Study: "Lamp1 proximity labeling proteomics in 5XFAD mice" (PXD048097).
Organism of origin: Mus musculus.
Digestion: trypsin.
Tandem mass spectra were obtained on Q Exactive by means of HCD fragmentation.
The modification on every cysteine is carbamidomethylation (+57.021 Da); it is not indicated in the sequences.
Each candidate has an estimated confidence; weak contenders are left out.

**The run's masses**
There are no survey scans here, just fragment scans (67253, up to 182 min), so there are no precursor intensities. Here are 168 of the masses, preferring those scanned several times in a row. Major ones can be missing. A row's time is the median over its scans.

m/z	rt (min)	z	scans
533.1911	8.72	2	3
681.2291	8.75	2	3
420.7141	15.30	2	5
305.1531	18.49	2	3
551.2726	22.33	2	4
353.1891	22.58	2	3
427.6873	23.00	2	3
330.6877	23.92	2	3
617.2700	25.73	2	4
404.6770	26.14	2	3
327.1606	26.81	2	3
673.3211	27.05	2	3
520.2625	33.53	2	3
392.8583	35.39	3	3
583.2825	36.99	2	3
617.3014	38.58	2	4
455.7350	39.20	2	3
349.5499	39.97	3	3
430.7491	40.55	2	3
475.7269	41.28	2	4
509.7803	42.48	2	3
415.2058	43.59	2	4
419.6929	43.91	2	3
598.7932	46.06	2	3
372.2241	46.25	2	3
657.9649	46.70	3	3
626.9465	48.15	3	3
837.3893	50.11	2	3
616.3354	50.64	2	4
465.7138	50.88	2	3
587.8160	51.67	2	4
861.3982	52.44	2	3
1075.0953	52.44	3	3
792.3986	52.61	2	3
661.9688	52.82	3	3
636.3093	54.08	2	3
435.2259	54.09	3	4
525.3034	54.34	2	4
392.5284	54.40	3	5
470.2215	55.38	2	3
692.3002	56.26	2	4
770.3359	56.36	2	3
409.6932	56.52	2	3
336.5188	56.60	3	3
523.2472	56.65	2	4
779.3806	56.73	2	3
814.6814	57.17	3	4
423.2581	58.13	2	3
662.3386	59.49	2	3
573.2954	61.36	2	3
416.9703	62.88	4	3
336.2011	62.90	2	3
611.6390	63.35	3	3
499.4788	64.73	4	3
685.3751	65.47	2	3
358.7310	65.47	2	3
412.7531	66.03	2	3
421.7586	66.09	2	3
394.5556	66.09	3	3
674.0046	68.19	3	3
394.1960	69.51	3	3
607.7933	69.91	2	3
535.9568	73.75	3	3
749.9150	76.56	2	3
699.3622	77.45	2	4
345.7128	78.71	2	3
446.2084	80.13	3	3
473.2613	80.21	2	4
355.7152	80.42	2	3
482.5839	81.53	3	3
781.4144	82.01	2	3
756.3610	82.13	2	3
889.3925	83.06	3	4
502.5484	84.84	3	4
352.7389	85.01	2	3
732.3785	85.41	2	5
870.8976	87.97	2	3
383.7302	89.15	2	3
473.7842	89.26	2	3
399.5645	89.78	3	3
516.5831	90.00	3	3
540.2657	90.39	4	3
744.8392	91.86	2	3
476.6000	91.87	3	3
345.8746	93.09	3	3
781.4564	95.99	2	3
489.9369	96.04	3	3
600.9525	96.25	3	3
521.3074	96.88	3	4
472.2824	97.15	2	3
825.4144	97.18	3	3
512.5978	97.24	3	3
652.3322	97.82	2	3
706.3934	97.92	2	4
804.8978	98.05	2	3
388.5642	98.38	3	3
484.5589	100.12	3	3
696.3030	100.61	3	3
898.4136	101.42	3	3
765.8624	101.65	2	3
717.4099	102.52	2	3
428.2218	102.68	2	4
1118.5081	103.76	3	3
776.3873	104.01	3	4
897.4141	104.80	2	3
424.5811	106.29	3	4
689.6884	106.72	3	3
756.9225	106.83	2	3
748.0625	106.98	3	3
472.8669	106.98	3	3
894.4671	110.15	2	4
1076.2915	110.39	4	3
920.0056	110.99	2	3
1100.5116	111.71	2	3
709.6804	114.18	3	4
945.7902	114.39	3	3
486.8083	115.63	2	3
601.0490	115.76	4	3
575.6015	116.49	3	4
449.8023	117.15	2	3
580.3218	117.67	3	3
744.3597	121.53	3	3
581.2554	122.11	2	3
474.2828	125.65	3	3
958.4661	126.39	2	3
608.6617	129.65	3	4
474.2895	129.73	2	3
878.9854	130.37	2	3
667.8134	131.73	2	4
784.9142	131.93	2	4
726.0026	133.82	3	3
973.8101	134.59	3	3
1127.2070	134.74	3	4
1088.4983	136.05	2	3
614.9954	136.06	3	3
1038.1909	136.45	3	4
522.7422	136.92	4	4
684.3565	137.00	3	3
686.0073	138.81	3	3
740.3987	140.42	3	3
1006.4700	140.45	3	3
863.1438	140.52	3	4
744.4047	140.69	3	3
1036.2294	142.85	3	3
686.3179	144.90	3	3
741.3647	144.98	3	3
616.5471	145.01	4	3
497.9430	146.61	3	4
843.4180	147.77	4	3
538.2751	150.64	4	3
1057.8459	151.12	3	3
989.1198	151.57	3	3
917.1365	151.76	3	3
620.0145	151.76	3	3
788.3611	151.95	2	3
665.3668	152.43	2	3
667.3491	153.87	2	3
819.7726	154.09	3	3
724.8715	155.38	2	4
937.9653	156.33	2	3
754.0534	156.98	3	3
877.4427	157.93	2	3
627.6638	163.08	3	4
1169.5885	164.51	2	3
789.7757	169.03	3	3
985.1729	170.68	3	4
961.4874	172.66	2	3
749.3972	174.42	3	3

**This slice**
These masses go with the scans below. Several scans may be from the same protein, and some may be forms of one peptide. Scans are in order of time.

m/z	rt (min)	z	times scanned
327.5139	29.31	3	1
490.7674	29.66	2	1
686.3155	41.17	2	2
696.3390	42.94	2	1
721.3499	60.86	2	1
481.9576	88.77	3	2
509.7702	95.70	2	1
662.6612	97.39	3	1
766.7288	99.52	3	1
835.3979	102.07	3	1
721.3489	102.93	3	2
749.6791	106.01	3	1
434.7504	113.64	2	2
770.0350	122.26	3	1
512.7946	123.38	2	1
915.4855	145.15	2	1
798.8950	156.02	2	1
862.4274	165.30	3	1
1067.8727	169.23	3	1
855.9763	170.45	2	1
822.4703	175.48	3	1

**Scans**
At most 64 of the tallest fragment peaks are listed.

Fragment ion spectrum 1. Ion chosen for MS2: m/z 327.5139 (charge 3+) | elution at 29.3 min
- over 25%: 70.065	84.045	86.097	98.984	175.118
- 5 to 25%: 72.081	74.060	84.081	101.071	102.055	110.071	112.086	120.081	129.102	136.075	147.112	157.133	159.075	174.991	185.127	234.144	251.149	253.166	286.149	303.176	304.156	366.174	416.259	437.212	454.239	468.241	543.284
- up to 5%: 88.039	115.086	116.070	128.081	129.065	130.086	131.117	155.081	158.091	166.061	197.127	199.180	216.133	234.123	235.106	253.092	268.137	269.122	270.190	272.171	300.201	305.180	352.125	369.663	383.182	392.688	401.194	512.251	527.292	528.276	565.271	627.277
Interpreted peaks: {"175.12": "y1", "303.18": "y2", "416.26": "y3", "251.15": "b2", "366.17": "b3", "437.21": "b4", "565.27": "b5", "158.09": "y1-NH3", "286.15": "y2-NH3", "527.29": "y4-NH3", "84.05": "Imm-Q-NH3", "86.10": "Imm-L/I", "88.04": "Imm-D", "101.07": "Imm-Q", "110.07": "Imm-H", "112.09": "Imm-R-NH3"}
Proposed peptides:
1. IHDAQLQR (prob. 99%)
Source protein: Aspartate--tRNA ligase, mitochondrial (Dars2, Q8BIP0)

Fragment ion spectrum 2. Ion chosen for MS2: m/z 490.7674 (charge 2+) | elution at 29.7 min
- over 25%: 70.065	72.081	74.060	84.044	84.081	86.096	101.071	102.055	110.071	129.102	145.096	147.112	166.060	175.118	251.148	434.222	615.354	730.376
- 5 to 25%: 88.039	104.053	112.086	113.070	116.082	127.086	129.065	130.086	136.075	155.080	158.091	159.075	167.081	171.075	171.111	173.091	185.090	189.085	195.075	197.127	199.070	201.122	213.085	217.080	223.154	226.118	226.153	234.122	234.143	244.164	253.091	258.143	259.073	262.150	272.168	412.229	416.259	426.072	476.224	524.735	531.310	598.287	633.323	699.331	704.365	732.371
The same neutral mass as scan 1, in a different charge state and at about the same time. The peaks in common include scan 1's b2, y1 and y3.
Interpreted peaks: {"175.12": "y1", "416.26": "y3", "615.35": "y5", "730.38": "y6", "434.22": "y7++", "251.15": "b2", "158.09": "y1-NH3", "223.15": "a2", "84.04": "Imm-Q-NH3", "86.10": "Imm-L/I", "88.04": "Imm-D", "101.07": "Imm-Q", "110.07": "Imm-H", "112.09": "Imm-R-NH3"}
Proposed peptides:
1. IHDAQLQR (prob. 95%)
Source protein: Aspartate--tRNA ligase, mitochondrial (Dars2, Q8BIP0)

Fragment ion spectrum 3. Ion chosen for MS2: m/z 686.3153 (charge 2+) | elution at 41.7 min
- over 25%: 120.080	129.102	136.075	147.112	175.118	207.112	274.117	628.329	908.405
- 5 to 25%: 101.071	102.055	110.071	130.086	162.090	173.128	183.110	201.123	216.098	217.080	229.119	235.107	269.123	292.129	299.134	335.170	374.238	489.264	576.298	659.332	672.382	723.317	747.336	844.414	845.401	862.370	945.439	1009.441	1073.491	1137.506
Interpreted peaks: {"147.11": "y1", "374.24": "y3", "489.26": "y4", "576.30": "y5", "908.41": "y8", "1137.51": "y11", "235.11": "b2", "292.13": "b3", "129.10": "y1-H2O", "130.09": "y1-NH3", "659.33": "y6-CH4SO", "844.41": "y8-CH4SO", "274.12": "b3-H2O", "207.11": "a2", "201.12": "DL-CO internal", "216.10": "SGA internal", "229.12": "DL internal", "101.07": "Imm-Q", "120.08": "Imm-F"}
Proposed peptides:
1. FSGATGQM(+15.99)SDLNK (prob. 99%)
Source protein: Phosphatidylinositol 4-kinase alpha (Pi4ka, E9Q3L2)

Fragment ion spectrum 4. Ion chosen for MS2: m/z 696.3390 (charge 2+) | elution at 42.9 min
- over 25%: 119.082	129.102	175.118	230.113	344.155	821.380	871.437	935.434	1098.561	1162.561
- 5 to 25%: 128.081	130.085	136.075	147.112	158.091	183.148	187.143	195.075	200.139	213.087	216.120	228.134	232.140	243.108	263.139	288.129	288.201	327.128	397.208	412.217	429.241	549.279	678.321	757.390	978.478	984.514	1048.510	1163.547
Interpreted peaks: {"175.12": "y1", "288.20": "y2", "549.28": "y4", "935.43": "y8", "1048.51": "y9", "1162.56": "y10", "230.11": "b2", "344.16": "b3", "158.09": "y1-NH3", "757.39": "y7-CH4SO", "871.44": "y8-CH4SO", "984.51": "y9-CH4SO", "1098.56": "y10-CH4SO", "213.09": "b2-NH3", "327.13": "b3-NH3", "200.14": "NI-CO internal", "228.13": "NI internal", "243.11": "QN internal"}
Proposed peptides:
1. TQNINSNANM(+15.99)LR (prob. 99%)
Source protein: Cytoskeleton-associated protein 5 (Ckap5, A2AGT5)

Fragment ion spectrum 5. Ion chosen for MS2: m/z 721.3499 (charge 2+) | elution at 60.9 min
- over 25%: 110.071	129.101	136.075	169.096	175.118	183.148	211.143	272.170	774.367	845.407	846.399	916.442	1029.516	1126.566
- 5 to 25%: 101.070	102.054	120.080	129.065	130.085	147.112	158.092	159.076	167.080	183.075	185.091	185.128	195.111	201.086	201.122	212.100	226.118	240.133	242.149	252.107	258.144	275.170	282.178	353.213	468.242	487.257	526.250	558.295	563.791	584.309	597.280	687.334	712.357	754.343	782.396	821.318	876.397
Interpreted peaks: {"175.12": "y1", "272.17": "y2", "487.26": "y4", "558.30": "y5", "687.33": "y6", "774.37": "y7", "845.41": "y8", "916.44": "y9", "1029.52": "y10", "1126.57": "y11", "563.79": "y11++", "201.09": "b2", "526.25": "b5", "597.28": "b6", "158.09": "y1-NH3", "183.08": "b2-H2O", "102.05": "a1", "159.08": "AS internal", "183.15": "PL-CO internal", "185.13": "LA internal", "211.14": "PL internal", "226.12": "QP internal", "282.18": "PLA internal", "353.21": "PLAA internal", "101.07": "Imm-Q"}
Proposed peptides:
1. EADPLAASEASQPR (prob. 99%)
Source protein: Phosphatidylinositol 4-kinase alpha (Pi4ka, E9Q3L2)

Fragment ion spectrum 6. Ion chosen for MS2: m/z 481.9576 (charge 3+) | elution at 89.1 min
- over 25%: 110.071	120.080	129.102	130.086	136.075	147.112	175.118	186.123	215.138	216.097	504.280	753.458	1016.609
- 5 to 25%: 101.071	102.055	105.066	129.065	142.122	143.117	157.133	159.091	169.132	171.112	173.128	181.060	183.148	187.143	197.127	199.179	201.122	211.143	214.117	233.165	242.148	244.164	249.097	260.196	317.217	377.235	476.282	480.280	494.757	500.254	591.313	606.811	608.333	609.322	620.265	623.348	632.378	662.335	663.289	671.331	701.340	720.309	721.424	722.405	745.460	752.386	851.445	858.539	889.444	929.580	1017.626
Interpreted peaks: {"147.11": "y1", "244.16": "y2", "504.28": "y4", "632.38": "y5", "745.46": "y6", "858.54": "y7", "929.58": "y8", "1016.61": "y9", "215.14": "b2", "129.10": "y1-H2O", "130.09": "y1-NH3", "197.13": "b2-H2O", "187.14": "a2", "476.28": "precursor-NH3+++", "136.08": "Imm-Y"}
Proposed peptides:
1. ITNVSAIIKPYPK (prob. 99%)
Source protein: Phosphatidylinositol 4-kinase alpha (Pi4ka, E9Q3L2)
Likely co-fragmented peptide: SQELHELYEGLK/3 at m/z 482.58, with b2 216.10, y2 260.20, y3 317.22, y5 609.32, y6 722.41, y7 851.45

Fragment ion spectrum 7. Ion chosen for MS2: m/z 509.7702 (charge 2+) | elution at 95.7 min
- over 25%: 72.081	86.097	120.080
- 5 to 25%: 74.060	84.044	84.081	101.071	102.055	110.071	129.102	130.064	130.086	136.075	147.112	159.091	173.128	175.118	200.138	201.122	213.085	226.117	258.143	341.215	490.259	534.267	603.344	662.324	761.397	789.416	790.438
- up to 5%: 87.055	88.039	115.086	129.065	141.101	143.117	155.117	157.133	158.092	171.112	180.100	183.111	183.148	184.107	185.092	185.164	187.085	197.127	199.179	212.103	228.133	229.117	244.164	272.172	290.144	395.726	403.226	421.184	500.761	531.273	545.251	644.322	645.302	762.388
Interpreted peaks: {"175.12": "y1", "290.14": "y2", "421.18": "y3", "534.27": "y4", "662.32": "y5", "761.40": "y6", "258.14": "b3", "158.09": "y1-NH3", "645.30": "y5-NH3", "500.76": "precursor-H2O++", "341.22": "LVQ internal", "72.08": "Imm-V", "84.04": "Imm-Q-NH3", "86.10": "Imm-L/I", "88.04": "Imm-D", "101.07": "Imm-Q"}
Proposed peptides:
1. SGLVQLMDR (prob. 99%)
Source protein: HECT domain E3 ubiquitin protein ligase 4 (Hectd4, E9Q2E4)

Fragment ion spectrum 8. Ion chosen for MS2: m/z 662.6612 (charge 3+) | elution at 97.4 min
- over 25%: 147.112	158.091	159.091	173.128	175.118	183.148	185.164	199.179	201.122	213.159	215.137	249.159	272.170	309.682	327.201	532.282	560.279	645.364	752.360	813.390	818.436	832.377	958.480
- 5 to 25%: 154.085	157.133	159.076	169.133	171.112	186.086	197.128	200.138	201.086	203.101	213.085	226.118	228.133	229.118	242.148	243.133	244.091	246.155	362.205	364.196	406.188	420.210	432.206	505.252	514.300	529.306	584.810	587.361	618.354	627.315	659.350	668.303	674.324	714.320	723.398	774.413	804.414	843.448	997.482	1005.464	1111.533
Interpreted peaks: {"175.12": "y1", "532.28": "y6", "645.36": "y7", "774.41": "y8", "186.09": "b2", "714.32": "b6", "813.39": "b7", "158.09": "a2"}
Proposed peptides:
1. GQHYDLVLN(+0.98)GNEIGGGSVR (prob. 75%)
2. GQHYDLVLNGN(+0.98)EIGGGSVR (prob. 15%)
Source protein: Aspartate--tRNA ligase, mitochondrial (Dars2, Q8BIP0)

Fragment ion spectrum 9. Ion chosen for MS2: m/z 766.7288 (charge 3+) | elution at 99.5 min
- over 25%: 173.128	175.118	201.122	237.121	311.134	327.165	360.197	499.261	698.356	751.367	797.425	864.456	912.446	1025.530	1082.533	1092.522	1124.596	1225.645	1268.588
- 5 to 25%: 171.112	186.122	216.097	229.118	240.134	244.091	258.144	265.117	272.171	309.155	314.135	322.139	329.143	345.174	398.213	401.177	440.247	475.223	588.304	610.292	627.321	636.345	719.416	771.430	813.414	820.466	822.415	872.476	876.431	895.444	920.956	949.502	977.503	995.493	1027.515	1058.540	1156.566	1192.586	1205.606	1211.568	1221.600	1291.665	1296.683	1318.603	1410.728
Interpreted peaks: {"398.21": "y4", "499.26": "y5", "627.32": "y6", "698.36": "y7", "797.43": "y8", "912.45": "y9", "1025.53": "y10", "1124.60": "y11", "1225.65": "y12", "1296.68": "y13", "1410.73": "y14", "813.41": "y17++", "920.96": "y19++", "977.50": "y20++", "201.12": "b2", "258.14": "b3", "345.17": "b4", "610.29": "y6-NH3", "240.13": "b3-H2O", "327.17": "b4-H2O", "440.25": "b5-H2O", "1156.57": "b13-H2O", "173.13": "a2", "171.11": "LG internal", "216.10": "SQ internal", "229.12": "LD internal"}
Proposed peptides:
1. SLGSLSQGSANATVLDVAQTGGHK (prob. 99%)
Source protein: Rap guanine nucleotide exchange factor 2 (Rapgef2, Q8CHG7)
Likely co-fragmented peptide: TYGESMLYLDGQR/2 at m/z 766.86, with y1 175.12, b2 265.12, b3 322.14, y3 360.20, y4 475.22, y5 588.30, y6 751.37, y7 864.46, y8 995.49, y10 1211.57, y11 1268.59

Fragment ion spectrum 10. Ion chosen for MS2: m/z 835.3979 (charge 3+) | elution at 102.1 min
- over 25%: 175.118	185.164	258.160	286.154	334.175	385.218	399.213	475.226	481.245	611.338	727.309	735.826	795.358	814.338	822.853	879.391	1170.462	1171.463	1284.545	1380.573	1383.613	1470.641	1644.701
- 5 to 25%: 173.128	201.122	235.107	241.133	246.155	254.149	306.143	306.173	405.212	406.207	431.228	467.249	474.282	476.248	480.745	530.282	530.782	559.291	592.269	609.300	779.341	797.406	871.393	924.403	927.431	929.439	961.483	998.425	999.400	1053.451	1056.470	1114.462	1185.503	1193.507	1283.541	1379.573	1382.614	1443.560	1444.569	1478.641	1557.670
Interpreted peaks: {"175.12": "y1", "475.23": "y4", "727.31": "y6", "814.34": "y7", "927.43": "y8", "1056.47": "y9", "1185.50": "y10", "1470.64": "y13", "735.83": "y13++", "1557.67": "y14", "779.34": "y14++", "1644.70": "y15", "822.85": "y15++", "879.39": "y16++", "334.18": "b3", "405.21": "b4", "476.25": "b5", "306.14": "YAA internal"}
Proposed peptides:
1. GLYAAATVISSPSTEELSHDQGDR (prob. 99%)
Source protein: Rap guanine nucleotide exchange factor 2 (Rapgef2, Q8CHG7)
Likely co-fragmented peptide: WVVIGDENYGEGSSR/2 at m/z 834.38, with b2 286.15, y6 592.27, y11 1170.46, y12 1283.54, y13 1382.61

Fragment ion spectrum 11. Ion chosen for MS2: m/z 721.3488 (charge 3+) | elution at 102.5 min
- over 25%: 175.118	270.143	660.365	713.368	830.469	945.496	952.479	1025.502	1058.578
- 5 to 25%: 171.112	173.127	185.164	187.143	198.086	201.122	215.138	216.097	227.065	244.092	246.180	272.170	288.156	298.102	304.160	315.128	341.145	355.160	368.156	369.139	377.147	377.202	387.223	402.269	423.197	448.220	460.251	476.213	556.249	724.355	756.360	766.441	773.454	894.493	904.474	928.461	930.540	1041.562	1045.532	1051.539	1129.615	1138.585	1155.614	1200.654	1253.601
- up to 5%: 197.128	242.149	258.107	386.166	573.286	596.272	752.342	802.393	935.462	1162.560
Interpreted peaks: {"175.12": "y1", "304.16": "y2", "556.25": "y4", "756.36": "y6", "952.48": "y8", "1051.54": "y9", "1138.59": "y10", "1253.60": "y11", "288.16": "b3", "387.22": "b4", "935.46": "y8-NH3", "270.14": "b3-H2O"}
Proposed peptides:
1. SSIVSNSSFDSVPVSLHDER (prob. 99%)
Source protein: Rap guanine nucleotide exchange factor 2 (Rapgef2, Q8CHG7)

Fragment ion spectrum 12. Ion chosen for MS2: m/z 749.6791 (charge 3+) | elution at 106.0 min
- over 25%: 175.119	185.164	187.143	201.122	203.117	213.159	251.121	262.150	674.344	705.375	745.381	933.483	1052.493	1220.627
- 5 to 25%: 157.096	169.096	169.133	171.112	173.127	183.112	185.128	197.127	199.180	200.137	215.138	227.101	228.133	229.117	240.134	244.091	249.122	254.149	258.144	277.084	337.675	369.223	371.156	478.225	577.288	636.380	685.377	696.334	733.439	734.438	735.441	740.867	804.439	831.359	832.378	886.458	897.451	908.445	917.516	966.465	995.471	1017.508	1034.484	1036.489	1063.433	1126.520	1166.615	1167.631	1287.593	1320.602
Interpreted peaks: {"175.12": "y1", "262.15": "y2", "478.23": "y4", "577.29": "y5", "674.34": "y6", "337.68": "y6++", "745.38": "y7", "908.45": "y8", "995.47": "y9", "1052.49": "y10", "215.14": "b2", "831.36": "b7", "1034.48": "y10-H2O", "197.13": "b2-H2O", "1063.43": "b9-H2O", "187.14": "a2", "240.13": "SLG-H2O internal", "258.14": "SLG internal"}
Proposed peptides:
1. TLM(+15.99)EPDQYSLGSYAPVSESR isolated at M+1 (prob. 95%)
Source protein: Rap guanine nucleotide exchange factor 2 (Rapgef2, Q8CHG7)

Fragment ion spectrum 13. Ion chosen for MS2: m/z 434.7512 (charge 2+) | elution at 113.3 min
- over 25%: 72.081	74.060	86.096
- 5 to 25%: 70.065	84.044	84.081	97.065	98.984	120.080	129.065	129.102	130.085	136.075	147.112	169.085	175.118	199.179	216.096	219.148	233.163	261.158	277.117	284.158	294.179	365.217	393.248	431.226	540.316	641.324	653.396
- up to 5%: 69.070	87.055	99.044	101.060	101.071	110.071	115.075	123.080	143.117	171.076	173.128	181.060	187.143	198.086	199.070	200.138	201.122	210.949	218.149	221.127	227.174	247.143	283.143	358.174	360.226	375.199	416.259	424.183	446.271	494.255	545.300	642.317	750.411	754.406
Interpreted peaks: {"147.11": "y1", "294.18": "y2", "393.25": "y3", "540.32": "y4", "653.40": "y5", "216.10": "b2", "129.10": "y1-H2O", "130.09": "y1-NH3", "750.41": "y6-NH3", "198.09": "b2-H2O", "199.07": "b2-NH3", "74.06": "a1", "219.15": "FV-CO internal", "233.16": "LF-CO internal", "247.14": "FV internal", "261.16": "LF internal", "360.23": "LFV internal", "375.20": "NLF internal", "72.08": "Imm-V", "84.08": "Imm-K-NH3", "86.10": "Imm-L/I", "87.06": "Imm-N", "120.08": "Imm-F"}
Proposed peptides:
1. TNLFVFK (prob. 95%)
2. TNIFVFK (prob. 5%)
Mass alone cannot separate the I and L versions.
Source protein: Rap guanine nucleotide exchange factor 2 (Rapgef2, Q8CHG7)

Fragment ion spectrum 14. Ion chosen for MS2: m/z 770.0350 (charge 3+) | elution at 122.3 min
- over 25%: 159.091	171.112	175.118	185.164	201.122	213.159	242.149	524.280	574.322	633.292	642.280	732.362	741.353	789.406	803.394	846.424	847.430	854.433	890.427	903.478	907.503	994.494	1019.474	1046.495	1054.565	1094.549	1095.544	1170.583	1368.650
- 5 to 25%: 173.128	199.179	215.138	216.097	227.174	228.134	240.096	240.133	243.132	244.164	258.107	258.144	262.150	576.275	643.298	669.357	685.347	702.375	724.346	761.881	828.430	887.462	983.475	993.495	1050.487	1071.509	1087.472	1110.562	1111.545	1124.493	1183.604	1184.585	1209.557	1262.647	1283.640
Interpreted peaks: {"574.32": "y5", "702.38": "y6", "789.41": "y7", "1050.49": "y9", "243.13": "b2", "642.28": "b5", "741.35": "b6", "854.43": "b7", "983.48": "b8", "1111.55": "b9", "258.14": "y2-NH3", "685.35": "y6-NH3", "215.14": "a2"}
Proposed peptides:
1. EIHDFVLEQFNM(+15.99)SQGELQK (prob. 98%)
Source protein: Phosphatidylinositol 4-kinase alpha (Pi4ka, E9Q3L2)

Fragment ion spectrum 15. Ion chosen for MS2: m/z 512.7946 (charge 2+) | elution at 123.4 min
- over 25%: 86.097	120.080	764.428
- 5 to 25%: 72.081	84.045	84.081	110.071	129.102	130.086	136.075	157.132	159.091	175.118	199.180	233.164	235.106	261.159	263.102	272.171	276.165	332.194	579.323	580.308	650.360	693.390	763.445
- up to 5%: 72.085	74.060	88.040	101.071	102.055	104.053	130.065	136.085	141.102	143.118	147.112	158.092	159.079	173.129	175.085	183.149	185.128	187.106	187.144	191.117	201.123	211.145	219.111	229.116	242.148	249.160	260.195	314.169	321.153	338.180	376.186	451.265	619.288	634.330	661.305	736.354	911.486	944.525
Interpreted peaks: {"175.12": "y1", "338.18": "y2", "451.27": "y3", "580.31": "y4", "693.39": "y5", "764.43": "y6", "911.49": "y7", "261.16": "b2", "332.19": "b3", "158.09": "y1-NH3", "321.15": "y2-NH3", "233.16": "a2", "157.13": "AI-CO internal", "185.13": "AI internal", "191.12": "FA-CO internal", "219.11": "FA internal", "314.17": "AIE internal", "84.05": "Imm-E-H2O", "86.10": "Imm-L/I", "102.06": "Imm-E", "120.08": "Imm-F", "136.08": "Imm-Y"}
Proposed peptides:
1. LFAIEIYR (prob. 99%)
Source protein: Cytoskeleton-associated protein 5 (Ckap5, A2AGT5)

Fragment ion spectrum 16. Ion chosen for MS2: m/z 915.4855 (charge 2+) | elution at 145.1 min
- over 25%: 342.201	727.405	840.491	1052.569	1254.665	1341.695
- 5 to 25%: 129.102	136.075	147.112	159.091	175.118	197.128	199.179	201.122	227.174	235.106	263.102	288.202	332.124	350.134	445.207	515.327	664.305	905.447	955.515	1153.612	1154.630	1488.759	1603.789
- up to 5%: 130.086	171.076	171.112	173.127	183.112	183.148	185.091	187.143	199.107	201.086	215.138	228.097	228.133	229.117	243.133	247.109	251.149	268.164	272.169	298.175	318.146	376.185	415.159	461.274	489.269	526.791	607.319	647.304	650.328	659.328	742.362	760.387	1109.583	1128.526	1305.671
Interpreted peaks: {"175.12": "y1", "288.20": "y2", "515.33": "y4", "727.41": "y6", "840.49": "y7", "955.52": "y8", "1052.57": "y9", "526.79": "y9++", "1153.61": "y10", "1254.67": "y11", "1341.70": "y12", "1488.76": "y13", "1603.79": "y14", "227.17": "b2", "342.20": "b3", "489.27": "b4", "760.39": "b7-H2O", "199.18": "a2", "461.27": "a4", "171.11": "TP-CO internal", "199.11": "TP internal", "201.12": "LD-CO internal", "228.13": "QV internal", "229.12": "LD internal", "235.11": "FS internal", "263.10": "DF internal", "332.12": "DFS-H2O internal", "350.13": "DFS internal", "376.19": "LDF internal"}
Proposed peptides:
1. ILDFSTTPDLPDQVLR (prob. 99%)
Source protein: Rap guanine nucleotide exchange factor 2 (Rapgef2, Q8CHG7)

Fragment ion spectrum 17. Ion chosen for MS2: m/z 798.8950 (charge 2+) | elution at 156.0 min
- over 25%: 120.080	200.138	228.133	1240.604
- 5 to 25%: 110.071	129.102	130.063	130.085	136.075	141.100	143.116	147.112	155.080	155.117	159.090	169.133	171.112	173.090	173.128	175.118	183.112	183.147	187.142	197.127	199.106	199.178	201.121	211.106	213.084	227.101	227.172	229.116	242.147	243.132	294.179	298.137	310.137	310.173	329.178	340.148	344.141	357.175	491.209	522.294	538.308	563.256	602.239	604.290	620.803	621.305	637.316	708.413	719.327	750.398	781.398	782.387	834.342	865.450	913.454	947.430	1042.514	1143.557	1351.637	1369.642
Interpreted peaks: {"147.11": "y1", "294.18": "y2", "522.29": "y4", "637.32": "y5", "750.40": "y6", "913.45": "y7", "1042.51": "y8", "1143.56": "y9", "1240.60": "y10", "620.80": "y10++", "1369.64": "y11", "228.13": "b2", "357.18": "b3", "129.10": "y1-H2O", "130.09": "y1-NH3", "1351.64": "y11-H2O", "211.11": "b2-NH3", "340.15": "b3-NH3", "200.14": "a2", "329.18": "a3", "171.11": "PT-CO internal", "199.11": "PT internal", "201.12": "ID-CO internal", "227.10": "EP internal", "229.12": "ID internal", "243.13": "IE internal", "344.14": "IDD internal", "491.21": "PTEY internal", "604.29": "PTEYI internal", "120.08": "Imm-F", "136.08": "Imm-Y", "621.31": "y10++ isotope"}
Proposed peptides:
1. NIEPTEYIDDLFK (prob. 99%)
Source protein: Rap guanine nucleotide exchange factor 2 (Rapgef2, Q8CHG7)

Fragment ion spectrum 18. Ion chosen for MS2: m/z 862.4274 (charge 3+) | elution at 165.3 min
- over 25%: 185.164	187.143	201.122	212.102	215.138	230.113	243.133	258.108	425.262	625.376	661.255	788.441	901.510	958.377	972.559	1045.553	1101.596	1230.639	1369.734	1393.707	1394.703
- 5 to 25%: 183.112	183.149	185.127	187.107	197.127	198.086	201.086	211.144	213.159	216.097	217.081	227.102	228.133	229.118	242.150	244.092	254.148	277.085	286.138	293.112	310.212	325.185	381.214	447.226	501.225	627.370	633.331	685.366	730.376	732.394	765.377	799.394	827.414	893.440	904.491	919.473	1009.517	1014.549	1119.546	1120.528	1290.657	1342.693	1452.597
Interpreted peaks: {"425.26": "y3", "625.38": "y5", "788.44": "y6", "901.51": "y7", "972.56": "y8", "1101.60": "y9", "1230.64": "y10", "1393.71": "y11", "827.41": "y13++", "215.14": "b2", "197.13": "b2-H2O", "187.14": "a2", "1394.70": "y11 isotope"}
Proposed peptides:
1. TLTQEEVEM(+15.99)LYEEALYTVLHR isolated at M+2 (prob. 98%)
Source protein: BAI1-associated protein 3 (Baiap3, Q80TT2)

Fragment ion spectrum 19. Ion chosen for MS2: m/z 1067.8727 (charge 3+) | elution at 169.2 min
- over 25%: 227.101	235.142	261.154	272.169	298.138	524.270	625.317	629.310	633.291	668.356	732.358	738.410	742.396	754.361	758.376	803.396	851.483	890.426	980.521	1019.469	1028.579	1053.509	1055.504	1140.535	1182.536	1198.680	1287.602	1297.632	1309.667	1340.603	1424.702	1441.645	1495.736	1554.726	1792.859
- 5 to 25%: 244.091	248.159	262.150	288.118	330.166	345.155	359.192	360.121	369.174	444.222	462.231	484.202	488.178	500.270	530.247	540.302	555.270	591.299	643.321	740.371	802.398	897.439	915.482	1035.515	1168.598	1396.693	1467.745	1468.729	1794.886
Interpreted peaks: {"248.16": "y2", "524.27": "y4", "625.32": "y5", "738.41": "y6", "851.48": "y7", "980.52": "y8", "1309.67": "y11", "1424.70": "y12", "1495.74": "y13", "1792.86": "y16", "500.27": "b5", "629.31": "b6", "742.40": "b7", "1055.50": "b10", "1168.60": "b11", "359.19": "y3-H2O", "298.14": "b3-H2O", "288.12": "ADT internal", "330.17": "TDL internal", "369.17": "APEA internal", "484.20": "PEAAD internal", "540.30": "PSEIL internal"}
Proposed peptides:
1. VTDLAELPSEILGAPEAADTDLEILTFETK (prob. 90%)
Source protein: HECT domain E3 ubiquitin protein ligase 4 (Hectd4, E9Q2E4)

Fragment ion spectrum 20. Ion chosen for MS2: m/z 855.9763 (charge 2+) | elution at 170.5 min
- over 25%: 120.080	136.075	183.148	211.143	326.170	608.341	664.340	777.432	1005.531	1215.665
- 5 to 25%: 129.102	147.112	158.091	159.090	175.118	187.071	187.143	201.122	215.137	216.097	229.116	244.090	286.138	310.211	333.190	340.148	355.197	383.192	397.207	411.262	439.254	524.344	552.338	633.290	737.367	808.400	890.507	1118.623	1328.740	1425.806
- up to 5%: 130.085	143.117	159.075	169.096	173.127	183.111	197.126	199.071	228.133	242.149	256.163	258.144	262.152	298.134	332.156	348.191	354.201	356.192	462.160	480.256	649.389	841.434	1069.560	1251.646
Interpreted peaks: {"147.11": "y1", "333.19": "y2", "480.26": "y3", "664.34": "y5", "777.43": "y6", "890.51": "y7", "1005.53": "y8", "1118.62": "y9", "1215.67": "y10", "608.34": "y10++", "1328.74": "y11", "1425.81": "y12", "187.07": "b2", "286.14": "b3", "383.19": "b4", "129.10": "y1-H2O", "130.09": "y1-NH3", "159.08": "a2", "258.14": "a3", "355.20": "a4", "183.15": "PL-CO internal", "197.13": "VP internal", "201.12": "LD-CO internal", "211.14": "PL internal", "229.12": "LD internal", "310.21": "VPL internal", "326.17": "PLD internal", "332.16": "PSF internal", "439.25": "LPLD internal", "552.34": "PLDLL internal", "649.39": "PLPLDL internal", "120.08": "Imm-F", "159.09": "Imm-W"}
Proposed peptides:
1. ADVPLPLDLLPSFWK (prob. 99%)
Source protein: HECT domain E3 ubiquitin protein ligase 4 (Hectd4, E9Q2E4)

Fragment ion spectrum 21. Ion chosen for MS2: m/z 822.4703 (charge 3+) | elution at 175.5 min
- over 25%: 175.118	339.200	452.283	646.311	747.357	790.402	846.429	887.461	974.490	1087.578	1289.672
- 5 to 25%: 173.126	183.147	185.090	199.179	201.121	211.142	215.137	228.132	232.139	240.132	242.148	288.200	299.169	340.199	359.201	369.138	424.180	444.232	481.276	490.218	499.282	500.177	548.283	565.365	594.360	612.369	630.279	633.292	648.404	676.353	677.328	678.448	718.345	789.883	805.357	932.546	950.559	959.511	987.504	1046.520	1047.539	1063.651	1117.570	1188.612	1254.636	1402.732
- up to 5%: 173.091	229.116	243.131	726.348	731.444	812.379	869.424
Interpreted peaks: {"175.12": "y1", "288.20": "y2", "548.28": "y4", "677.33": "y5", "790.40": "y6", "887.46": "y7", "444.23": "y7++", "974.49": "y8", "1087.58": "y9", "1188.61": "y10", "1289.67": "y11", "1402.73": "y12", "242.15": "b3", "299.17": "b4", "499.28": "b6", "612.37": "b7", "950.56": "b10", "1063.65": "b11", "481.28": "b6-H2O", "594.36": "b7-H2O", "932.55": "b10-H2O", "173.13": "SI-CO internal", "183.15": "IP-CO internal", "185.09": "SP internal", "201.12": "SI internal", "211.14": "IP internal", "215.14": "LT internal", "228.13": "GLG internal", "243.13": "LE internal", "339.20": "PLQ internal", "452.28": "IPLQ internal", "565.37": "PLQLL internal"}
Proposed peptides:
1. AGLGSIIPLQLLTTLSPLEMELR (prob. 99%)
Source protein: HECT domain E3 ubiquitin protein ligase 4 (Hectd4, E9Q2E4)
Likely co-fragmented peptide: QAADMILLDDNFASIVTGVEEGR/3 at m/z 822.07, with y2 232.14, y6 646.31, y7 747.36, y8 846.43, y9 959.51, y11 1117.57

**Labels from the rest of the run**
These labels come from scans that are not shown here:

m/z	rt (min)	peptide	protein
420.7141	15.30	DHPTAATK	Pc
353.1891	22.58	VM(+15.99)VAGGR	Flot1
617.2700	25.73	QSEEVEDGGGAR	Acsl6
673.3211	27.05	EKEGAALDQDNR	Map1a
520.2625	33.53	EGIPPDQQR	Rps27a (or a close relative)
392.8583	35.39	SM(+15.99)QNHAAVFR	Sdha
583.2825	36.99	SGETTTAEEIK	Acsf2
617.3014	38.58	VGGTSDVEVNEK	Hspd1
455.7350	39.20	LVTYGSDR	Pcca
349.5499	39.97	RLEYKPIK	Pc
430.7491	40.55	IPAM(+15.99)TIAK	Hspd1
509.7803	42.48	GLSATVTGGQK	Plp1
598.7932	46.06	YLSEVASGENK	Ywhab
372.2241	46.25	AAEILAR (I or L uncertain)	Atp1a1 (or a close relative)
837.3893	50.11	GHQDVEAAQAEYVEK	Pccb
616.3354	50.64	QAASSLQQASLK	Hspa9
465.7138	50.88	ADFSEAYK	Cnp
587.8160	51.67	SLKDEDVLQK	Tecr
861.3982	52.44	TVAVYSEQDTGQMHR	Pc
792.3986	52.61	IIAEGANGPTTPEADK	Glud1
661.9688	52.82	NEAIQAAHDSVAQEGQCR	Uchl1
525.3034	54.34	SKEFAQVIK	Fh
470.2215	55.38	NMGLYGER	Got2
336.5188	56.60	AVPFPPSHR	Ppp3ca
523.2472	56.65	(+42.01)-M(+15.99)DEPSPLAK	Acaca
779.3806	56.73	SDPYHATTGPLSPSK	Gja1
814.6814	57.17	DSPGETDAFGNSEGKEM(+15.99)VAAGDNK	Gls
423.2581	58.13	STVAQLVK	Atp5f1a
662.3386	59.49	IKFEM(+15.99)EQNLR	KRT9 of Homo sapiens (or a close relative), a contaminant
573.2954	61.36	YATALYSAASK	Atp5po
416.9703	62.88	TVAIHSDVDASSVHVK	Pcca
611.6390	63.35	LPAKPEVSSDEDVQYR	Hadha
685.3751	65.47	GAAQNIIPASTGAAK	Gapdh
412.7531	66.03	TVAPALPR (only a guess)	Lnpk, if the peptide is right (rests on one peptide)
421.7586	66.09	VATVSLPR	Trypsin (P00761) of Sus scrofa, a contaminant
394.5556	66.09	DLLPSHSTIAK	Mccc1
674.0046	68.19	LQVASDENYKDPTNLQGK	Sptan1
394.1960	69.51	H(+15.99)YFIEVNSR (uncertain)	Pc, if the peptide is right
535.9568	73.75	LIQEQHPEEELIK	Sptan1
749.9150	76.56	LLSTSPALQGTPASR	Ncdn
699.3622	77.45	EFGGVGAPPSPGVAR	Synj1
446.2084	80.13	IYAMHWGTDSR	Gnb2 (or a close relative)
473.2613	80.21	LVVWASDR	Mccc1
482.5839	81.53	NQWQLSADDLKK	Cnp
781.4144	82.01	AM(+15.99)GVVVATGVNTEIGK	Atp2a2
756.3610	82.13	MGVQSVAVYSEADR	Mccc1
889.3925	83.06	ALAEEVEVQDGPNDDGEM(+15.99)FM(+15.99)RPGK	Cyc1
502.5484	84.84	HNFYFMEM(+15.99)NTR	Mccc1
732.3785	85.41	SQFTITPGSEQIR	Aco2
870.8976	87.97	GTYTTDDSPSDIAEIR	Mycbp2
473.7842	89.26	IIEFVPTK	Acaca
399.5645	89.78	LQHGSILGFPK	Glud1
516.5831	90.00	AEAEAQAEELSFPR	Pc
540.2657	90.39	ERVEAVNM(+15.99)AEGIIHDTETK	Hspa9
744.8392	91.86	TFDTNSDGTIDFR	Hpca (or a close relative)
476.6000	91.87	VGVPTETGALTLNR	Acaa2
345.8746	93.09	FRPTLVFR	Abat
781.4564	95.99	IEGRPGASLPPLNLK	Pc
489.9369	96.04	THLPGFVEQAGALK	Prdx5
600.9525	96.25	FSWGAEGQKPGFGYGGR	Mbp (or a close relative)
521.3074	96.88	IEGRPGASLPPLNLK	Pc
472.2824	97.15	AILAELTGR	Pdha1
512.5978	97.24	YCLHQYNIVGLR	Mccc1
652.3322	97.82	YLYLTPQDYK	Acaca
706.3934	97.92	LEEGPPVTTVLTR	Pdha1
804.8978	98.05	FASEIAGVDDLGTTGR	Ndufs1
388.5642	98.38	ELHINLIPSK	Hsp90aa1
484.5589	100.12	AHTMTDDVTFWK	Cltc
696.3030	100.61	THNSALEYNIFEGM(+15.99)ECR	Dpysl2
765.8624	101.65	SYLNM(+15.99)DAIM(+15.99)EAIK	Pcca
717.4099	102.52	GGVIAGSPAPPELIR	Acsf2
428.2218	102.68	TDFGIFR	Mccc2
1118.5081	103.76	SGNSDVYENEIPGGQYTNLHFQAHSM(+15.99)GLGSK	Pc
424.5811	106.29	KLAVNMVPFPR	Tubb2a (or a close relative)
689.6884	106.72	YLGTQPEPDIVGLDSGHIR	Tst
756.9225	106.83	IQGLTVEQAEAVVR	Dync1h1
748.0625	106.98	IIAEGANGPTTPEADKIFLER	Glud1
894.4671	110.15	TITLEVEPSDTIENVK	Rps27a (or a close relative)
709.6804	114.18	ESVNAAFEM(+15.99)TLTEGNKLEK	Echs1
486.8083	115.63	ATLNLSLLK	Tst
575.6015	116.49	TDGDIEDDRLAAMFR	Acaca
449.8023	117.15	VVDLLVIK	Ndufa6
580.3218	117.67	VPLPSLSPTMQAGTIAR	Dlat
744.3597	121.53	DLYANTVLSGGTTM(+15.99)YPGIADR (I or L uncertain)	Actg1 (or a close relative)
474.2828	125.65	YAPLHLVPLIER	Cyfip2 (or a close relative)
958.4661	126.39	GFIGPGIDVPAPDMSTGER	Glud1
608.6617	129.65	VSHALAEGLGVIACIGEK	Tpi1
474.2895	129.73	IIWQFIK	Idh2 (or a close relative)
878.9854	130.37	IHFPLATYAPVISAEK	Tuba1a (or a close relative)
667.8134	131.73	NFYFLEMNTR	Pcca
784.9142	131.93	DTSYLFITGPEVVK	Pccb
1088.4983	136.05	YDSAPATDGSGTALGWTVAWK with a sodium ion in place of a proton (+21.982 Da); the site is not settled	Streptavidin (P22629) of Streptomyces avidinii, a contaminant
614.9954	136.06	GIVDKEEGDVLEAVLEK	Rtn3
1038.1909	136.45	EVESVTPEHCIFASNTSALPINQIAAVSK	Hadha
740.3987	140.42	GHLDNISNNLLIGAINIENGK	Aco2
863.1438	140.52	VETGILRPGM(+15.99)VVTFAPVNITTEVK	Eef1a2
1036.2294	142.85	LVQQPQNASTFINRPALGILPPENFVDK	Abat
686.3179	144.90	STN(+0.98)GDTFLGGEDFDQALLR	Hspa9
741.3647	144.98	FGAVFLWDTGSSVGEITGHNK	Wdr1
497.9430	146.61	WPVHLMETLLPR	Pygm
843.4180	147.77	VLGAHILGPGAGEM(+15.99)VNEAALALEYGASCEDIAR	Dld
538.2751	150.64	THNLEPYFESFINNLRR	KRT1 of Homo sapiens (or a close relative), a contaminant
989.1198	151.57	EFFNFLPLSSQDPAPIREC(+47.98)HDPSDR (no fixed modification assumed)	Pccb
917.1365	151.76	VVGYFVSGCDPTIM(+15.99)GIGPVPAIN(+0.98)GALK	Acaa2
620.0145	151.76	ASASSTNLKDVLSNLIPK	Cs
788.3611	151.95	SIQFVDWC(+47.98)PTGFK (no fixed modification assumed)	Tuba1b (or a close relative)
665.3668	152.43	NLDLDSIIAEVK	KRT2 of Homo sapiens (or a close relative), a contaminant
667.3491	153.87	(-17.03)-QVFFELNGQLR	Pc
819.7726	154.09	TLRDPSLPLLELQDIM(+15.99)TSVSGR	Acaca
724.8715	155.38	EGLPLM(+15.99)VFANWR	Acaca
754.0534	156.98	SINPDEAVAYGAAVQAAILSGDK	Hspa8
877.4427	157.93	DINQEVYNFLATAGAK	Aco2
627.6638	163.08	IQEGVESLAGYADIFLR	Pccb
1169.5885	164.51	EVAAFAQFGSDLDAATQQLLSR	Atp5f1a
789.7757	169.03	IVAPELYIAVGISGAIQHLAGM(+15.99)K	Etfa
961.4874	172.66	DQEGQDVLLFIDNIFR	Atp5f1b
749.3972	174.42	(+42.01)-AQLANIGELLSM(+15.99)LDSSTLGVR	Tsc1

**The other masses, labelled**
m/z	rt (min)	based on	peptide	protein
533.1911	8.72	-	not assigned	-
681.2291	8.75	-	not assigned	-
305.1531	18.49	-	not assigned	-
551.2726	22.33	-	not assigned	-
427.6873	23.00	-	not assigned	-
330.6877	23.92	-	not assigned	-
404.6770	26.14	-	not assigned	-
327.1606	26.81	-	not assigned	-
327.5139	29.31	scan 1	IHDAQLQR	Dars2
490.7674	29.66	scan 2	IHDAQLQR	Dars2
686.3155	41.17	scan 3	FSGATGQM(+15.99)SDLNK	Pi4ka
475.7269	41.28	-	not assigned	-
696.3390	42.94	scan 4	TQNINSNANM(+15.99)LR	Ckap5
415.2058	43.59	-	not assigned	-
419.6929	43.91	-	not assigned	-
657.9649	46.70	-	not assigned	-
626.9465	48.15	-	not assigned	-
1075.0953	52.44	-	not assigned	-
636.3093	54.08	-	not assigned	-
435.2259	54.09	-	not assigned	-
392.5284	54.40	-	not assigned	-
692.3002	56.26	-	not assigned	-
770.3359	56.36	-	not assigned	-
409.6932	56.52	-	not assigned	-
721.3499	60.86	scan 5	EADPLAASEASQPR	Pi4ka
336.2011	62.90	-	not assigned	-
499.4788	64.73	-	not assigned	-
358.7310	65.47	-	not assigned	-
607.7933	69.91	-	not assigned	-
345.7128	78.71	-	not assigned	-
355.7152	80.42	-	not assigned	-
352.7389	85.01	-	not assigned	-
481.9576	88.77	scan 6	ITNVSAIIKPYPK	Pi4ka
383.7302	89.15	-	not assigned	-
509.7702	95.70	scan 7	SGLVQLMDR	Hectd4
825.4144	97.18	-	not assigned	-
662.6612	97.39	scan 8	GQHYDLVLN(+0.98)GNEIGGGSVR (uncertain)	Dars2
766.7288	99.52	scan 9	SLGSLSQGSANATVLDVAQTGGHK	Rapgef2
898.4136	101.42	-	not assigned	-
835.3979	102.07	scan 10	GLYAAATVISSPSTEELSHDQGDR	Rapgef2
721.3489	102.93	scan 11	SSIVSNSSFDSVPVSLHDER	Rapgef2
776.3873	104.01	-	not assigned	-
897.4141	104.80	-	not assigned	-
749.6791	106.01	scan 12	TLM(+15.99)EPDQYSLGSYAPVSESR isolated at M+1	Rapgef2
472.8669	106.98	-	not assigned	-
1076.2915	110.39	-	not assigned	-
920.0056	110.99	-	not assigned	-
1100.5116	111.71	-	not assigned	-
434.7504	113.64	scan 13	TNLFVFK	Rapgef2
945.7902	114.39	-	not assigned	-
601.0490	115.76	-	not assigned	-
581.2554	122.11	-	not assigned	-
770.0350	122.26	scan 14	EIHDFVLEQFNM(+15.99)SQGELQK	Pi4ka
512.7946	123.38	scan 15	LFAIEIYR	Ckap5
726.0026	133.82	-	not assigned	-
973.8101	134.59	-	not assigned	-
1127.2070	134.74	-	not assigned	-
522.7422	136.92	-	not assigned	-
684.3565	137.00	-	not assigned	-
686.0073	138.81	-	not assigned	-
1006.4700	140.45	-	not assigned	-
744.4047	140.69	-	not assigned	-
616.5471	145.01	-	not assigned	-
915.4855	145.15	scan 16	ILDFSTTPDLPDQVLR	Rapgef2
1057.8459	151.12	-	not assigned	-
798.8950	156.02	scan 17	NIEPTEYIDDLFK	Rapgef2
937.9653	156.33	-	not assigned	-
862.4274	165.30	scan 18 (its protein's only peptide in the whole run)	TLTQEEVEM(+15.99)LYEEALYTVLHR isolated at M+2	Baiap3 (rests on one peptide)
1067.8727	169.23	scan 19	VTDLAELPSEILGAPEAADTDLEILTFETK	Hectd4
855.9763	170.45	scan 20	ADVPLPLDLLPSFWK	Hectd4
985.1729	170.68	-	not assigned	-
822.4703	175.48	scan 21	AGLGSIIPLQLLTTLSPLEMELR	Hectd4

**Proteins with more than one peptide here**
- Scans 1, 2 and 8: 2 peptides of Aspartate--tRNA ligase, mitochondrial (Dars2, Q8BIP0). These scans cover residues 523-549 of its 653 residues.
- Scans 3, 5, 6 and 14: 4 peptides of Phosphatidylinositol 4-kinase alpha (Pi4ka, E9Q3L2). These scans cover residues 401-419, 1162-1174, 1276-1289 and 1744-1756 of its 2105 residues.
- Scans 4 and 15: 2 peptides of Cytoskeleton-associated protein 5 (Ckap5, A2AGT5). These scans cover residues 186-193 and 1442-1453 of its 2032 residues.
- Scans 7, 19, 20 and 21: 4 peptides of HECT domain E3 ubiquitin protein ligase 4 (Hectd4, E9Q2E4). These scans cover residues 40-69, 1712-1720, 4136-4150 and 4264-4286 of its 4418 residues.
- Scans 9, 10, 11, 12, 13, 16 and 17: 7 peptides of Rap guanine nucleotide exchange factor 2 (Rapgef2, Q8CHG7). These scans cover residues 465-471, 596-611, 735-747, 930-953, 1151-1170 and 1192-1235 of its 1496 residues.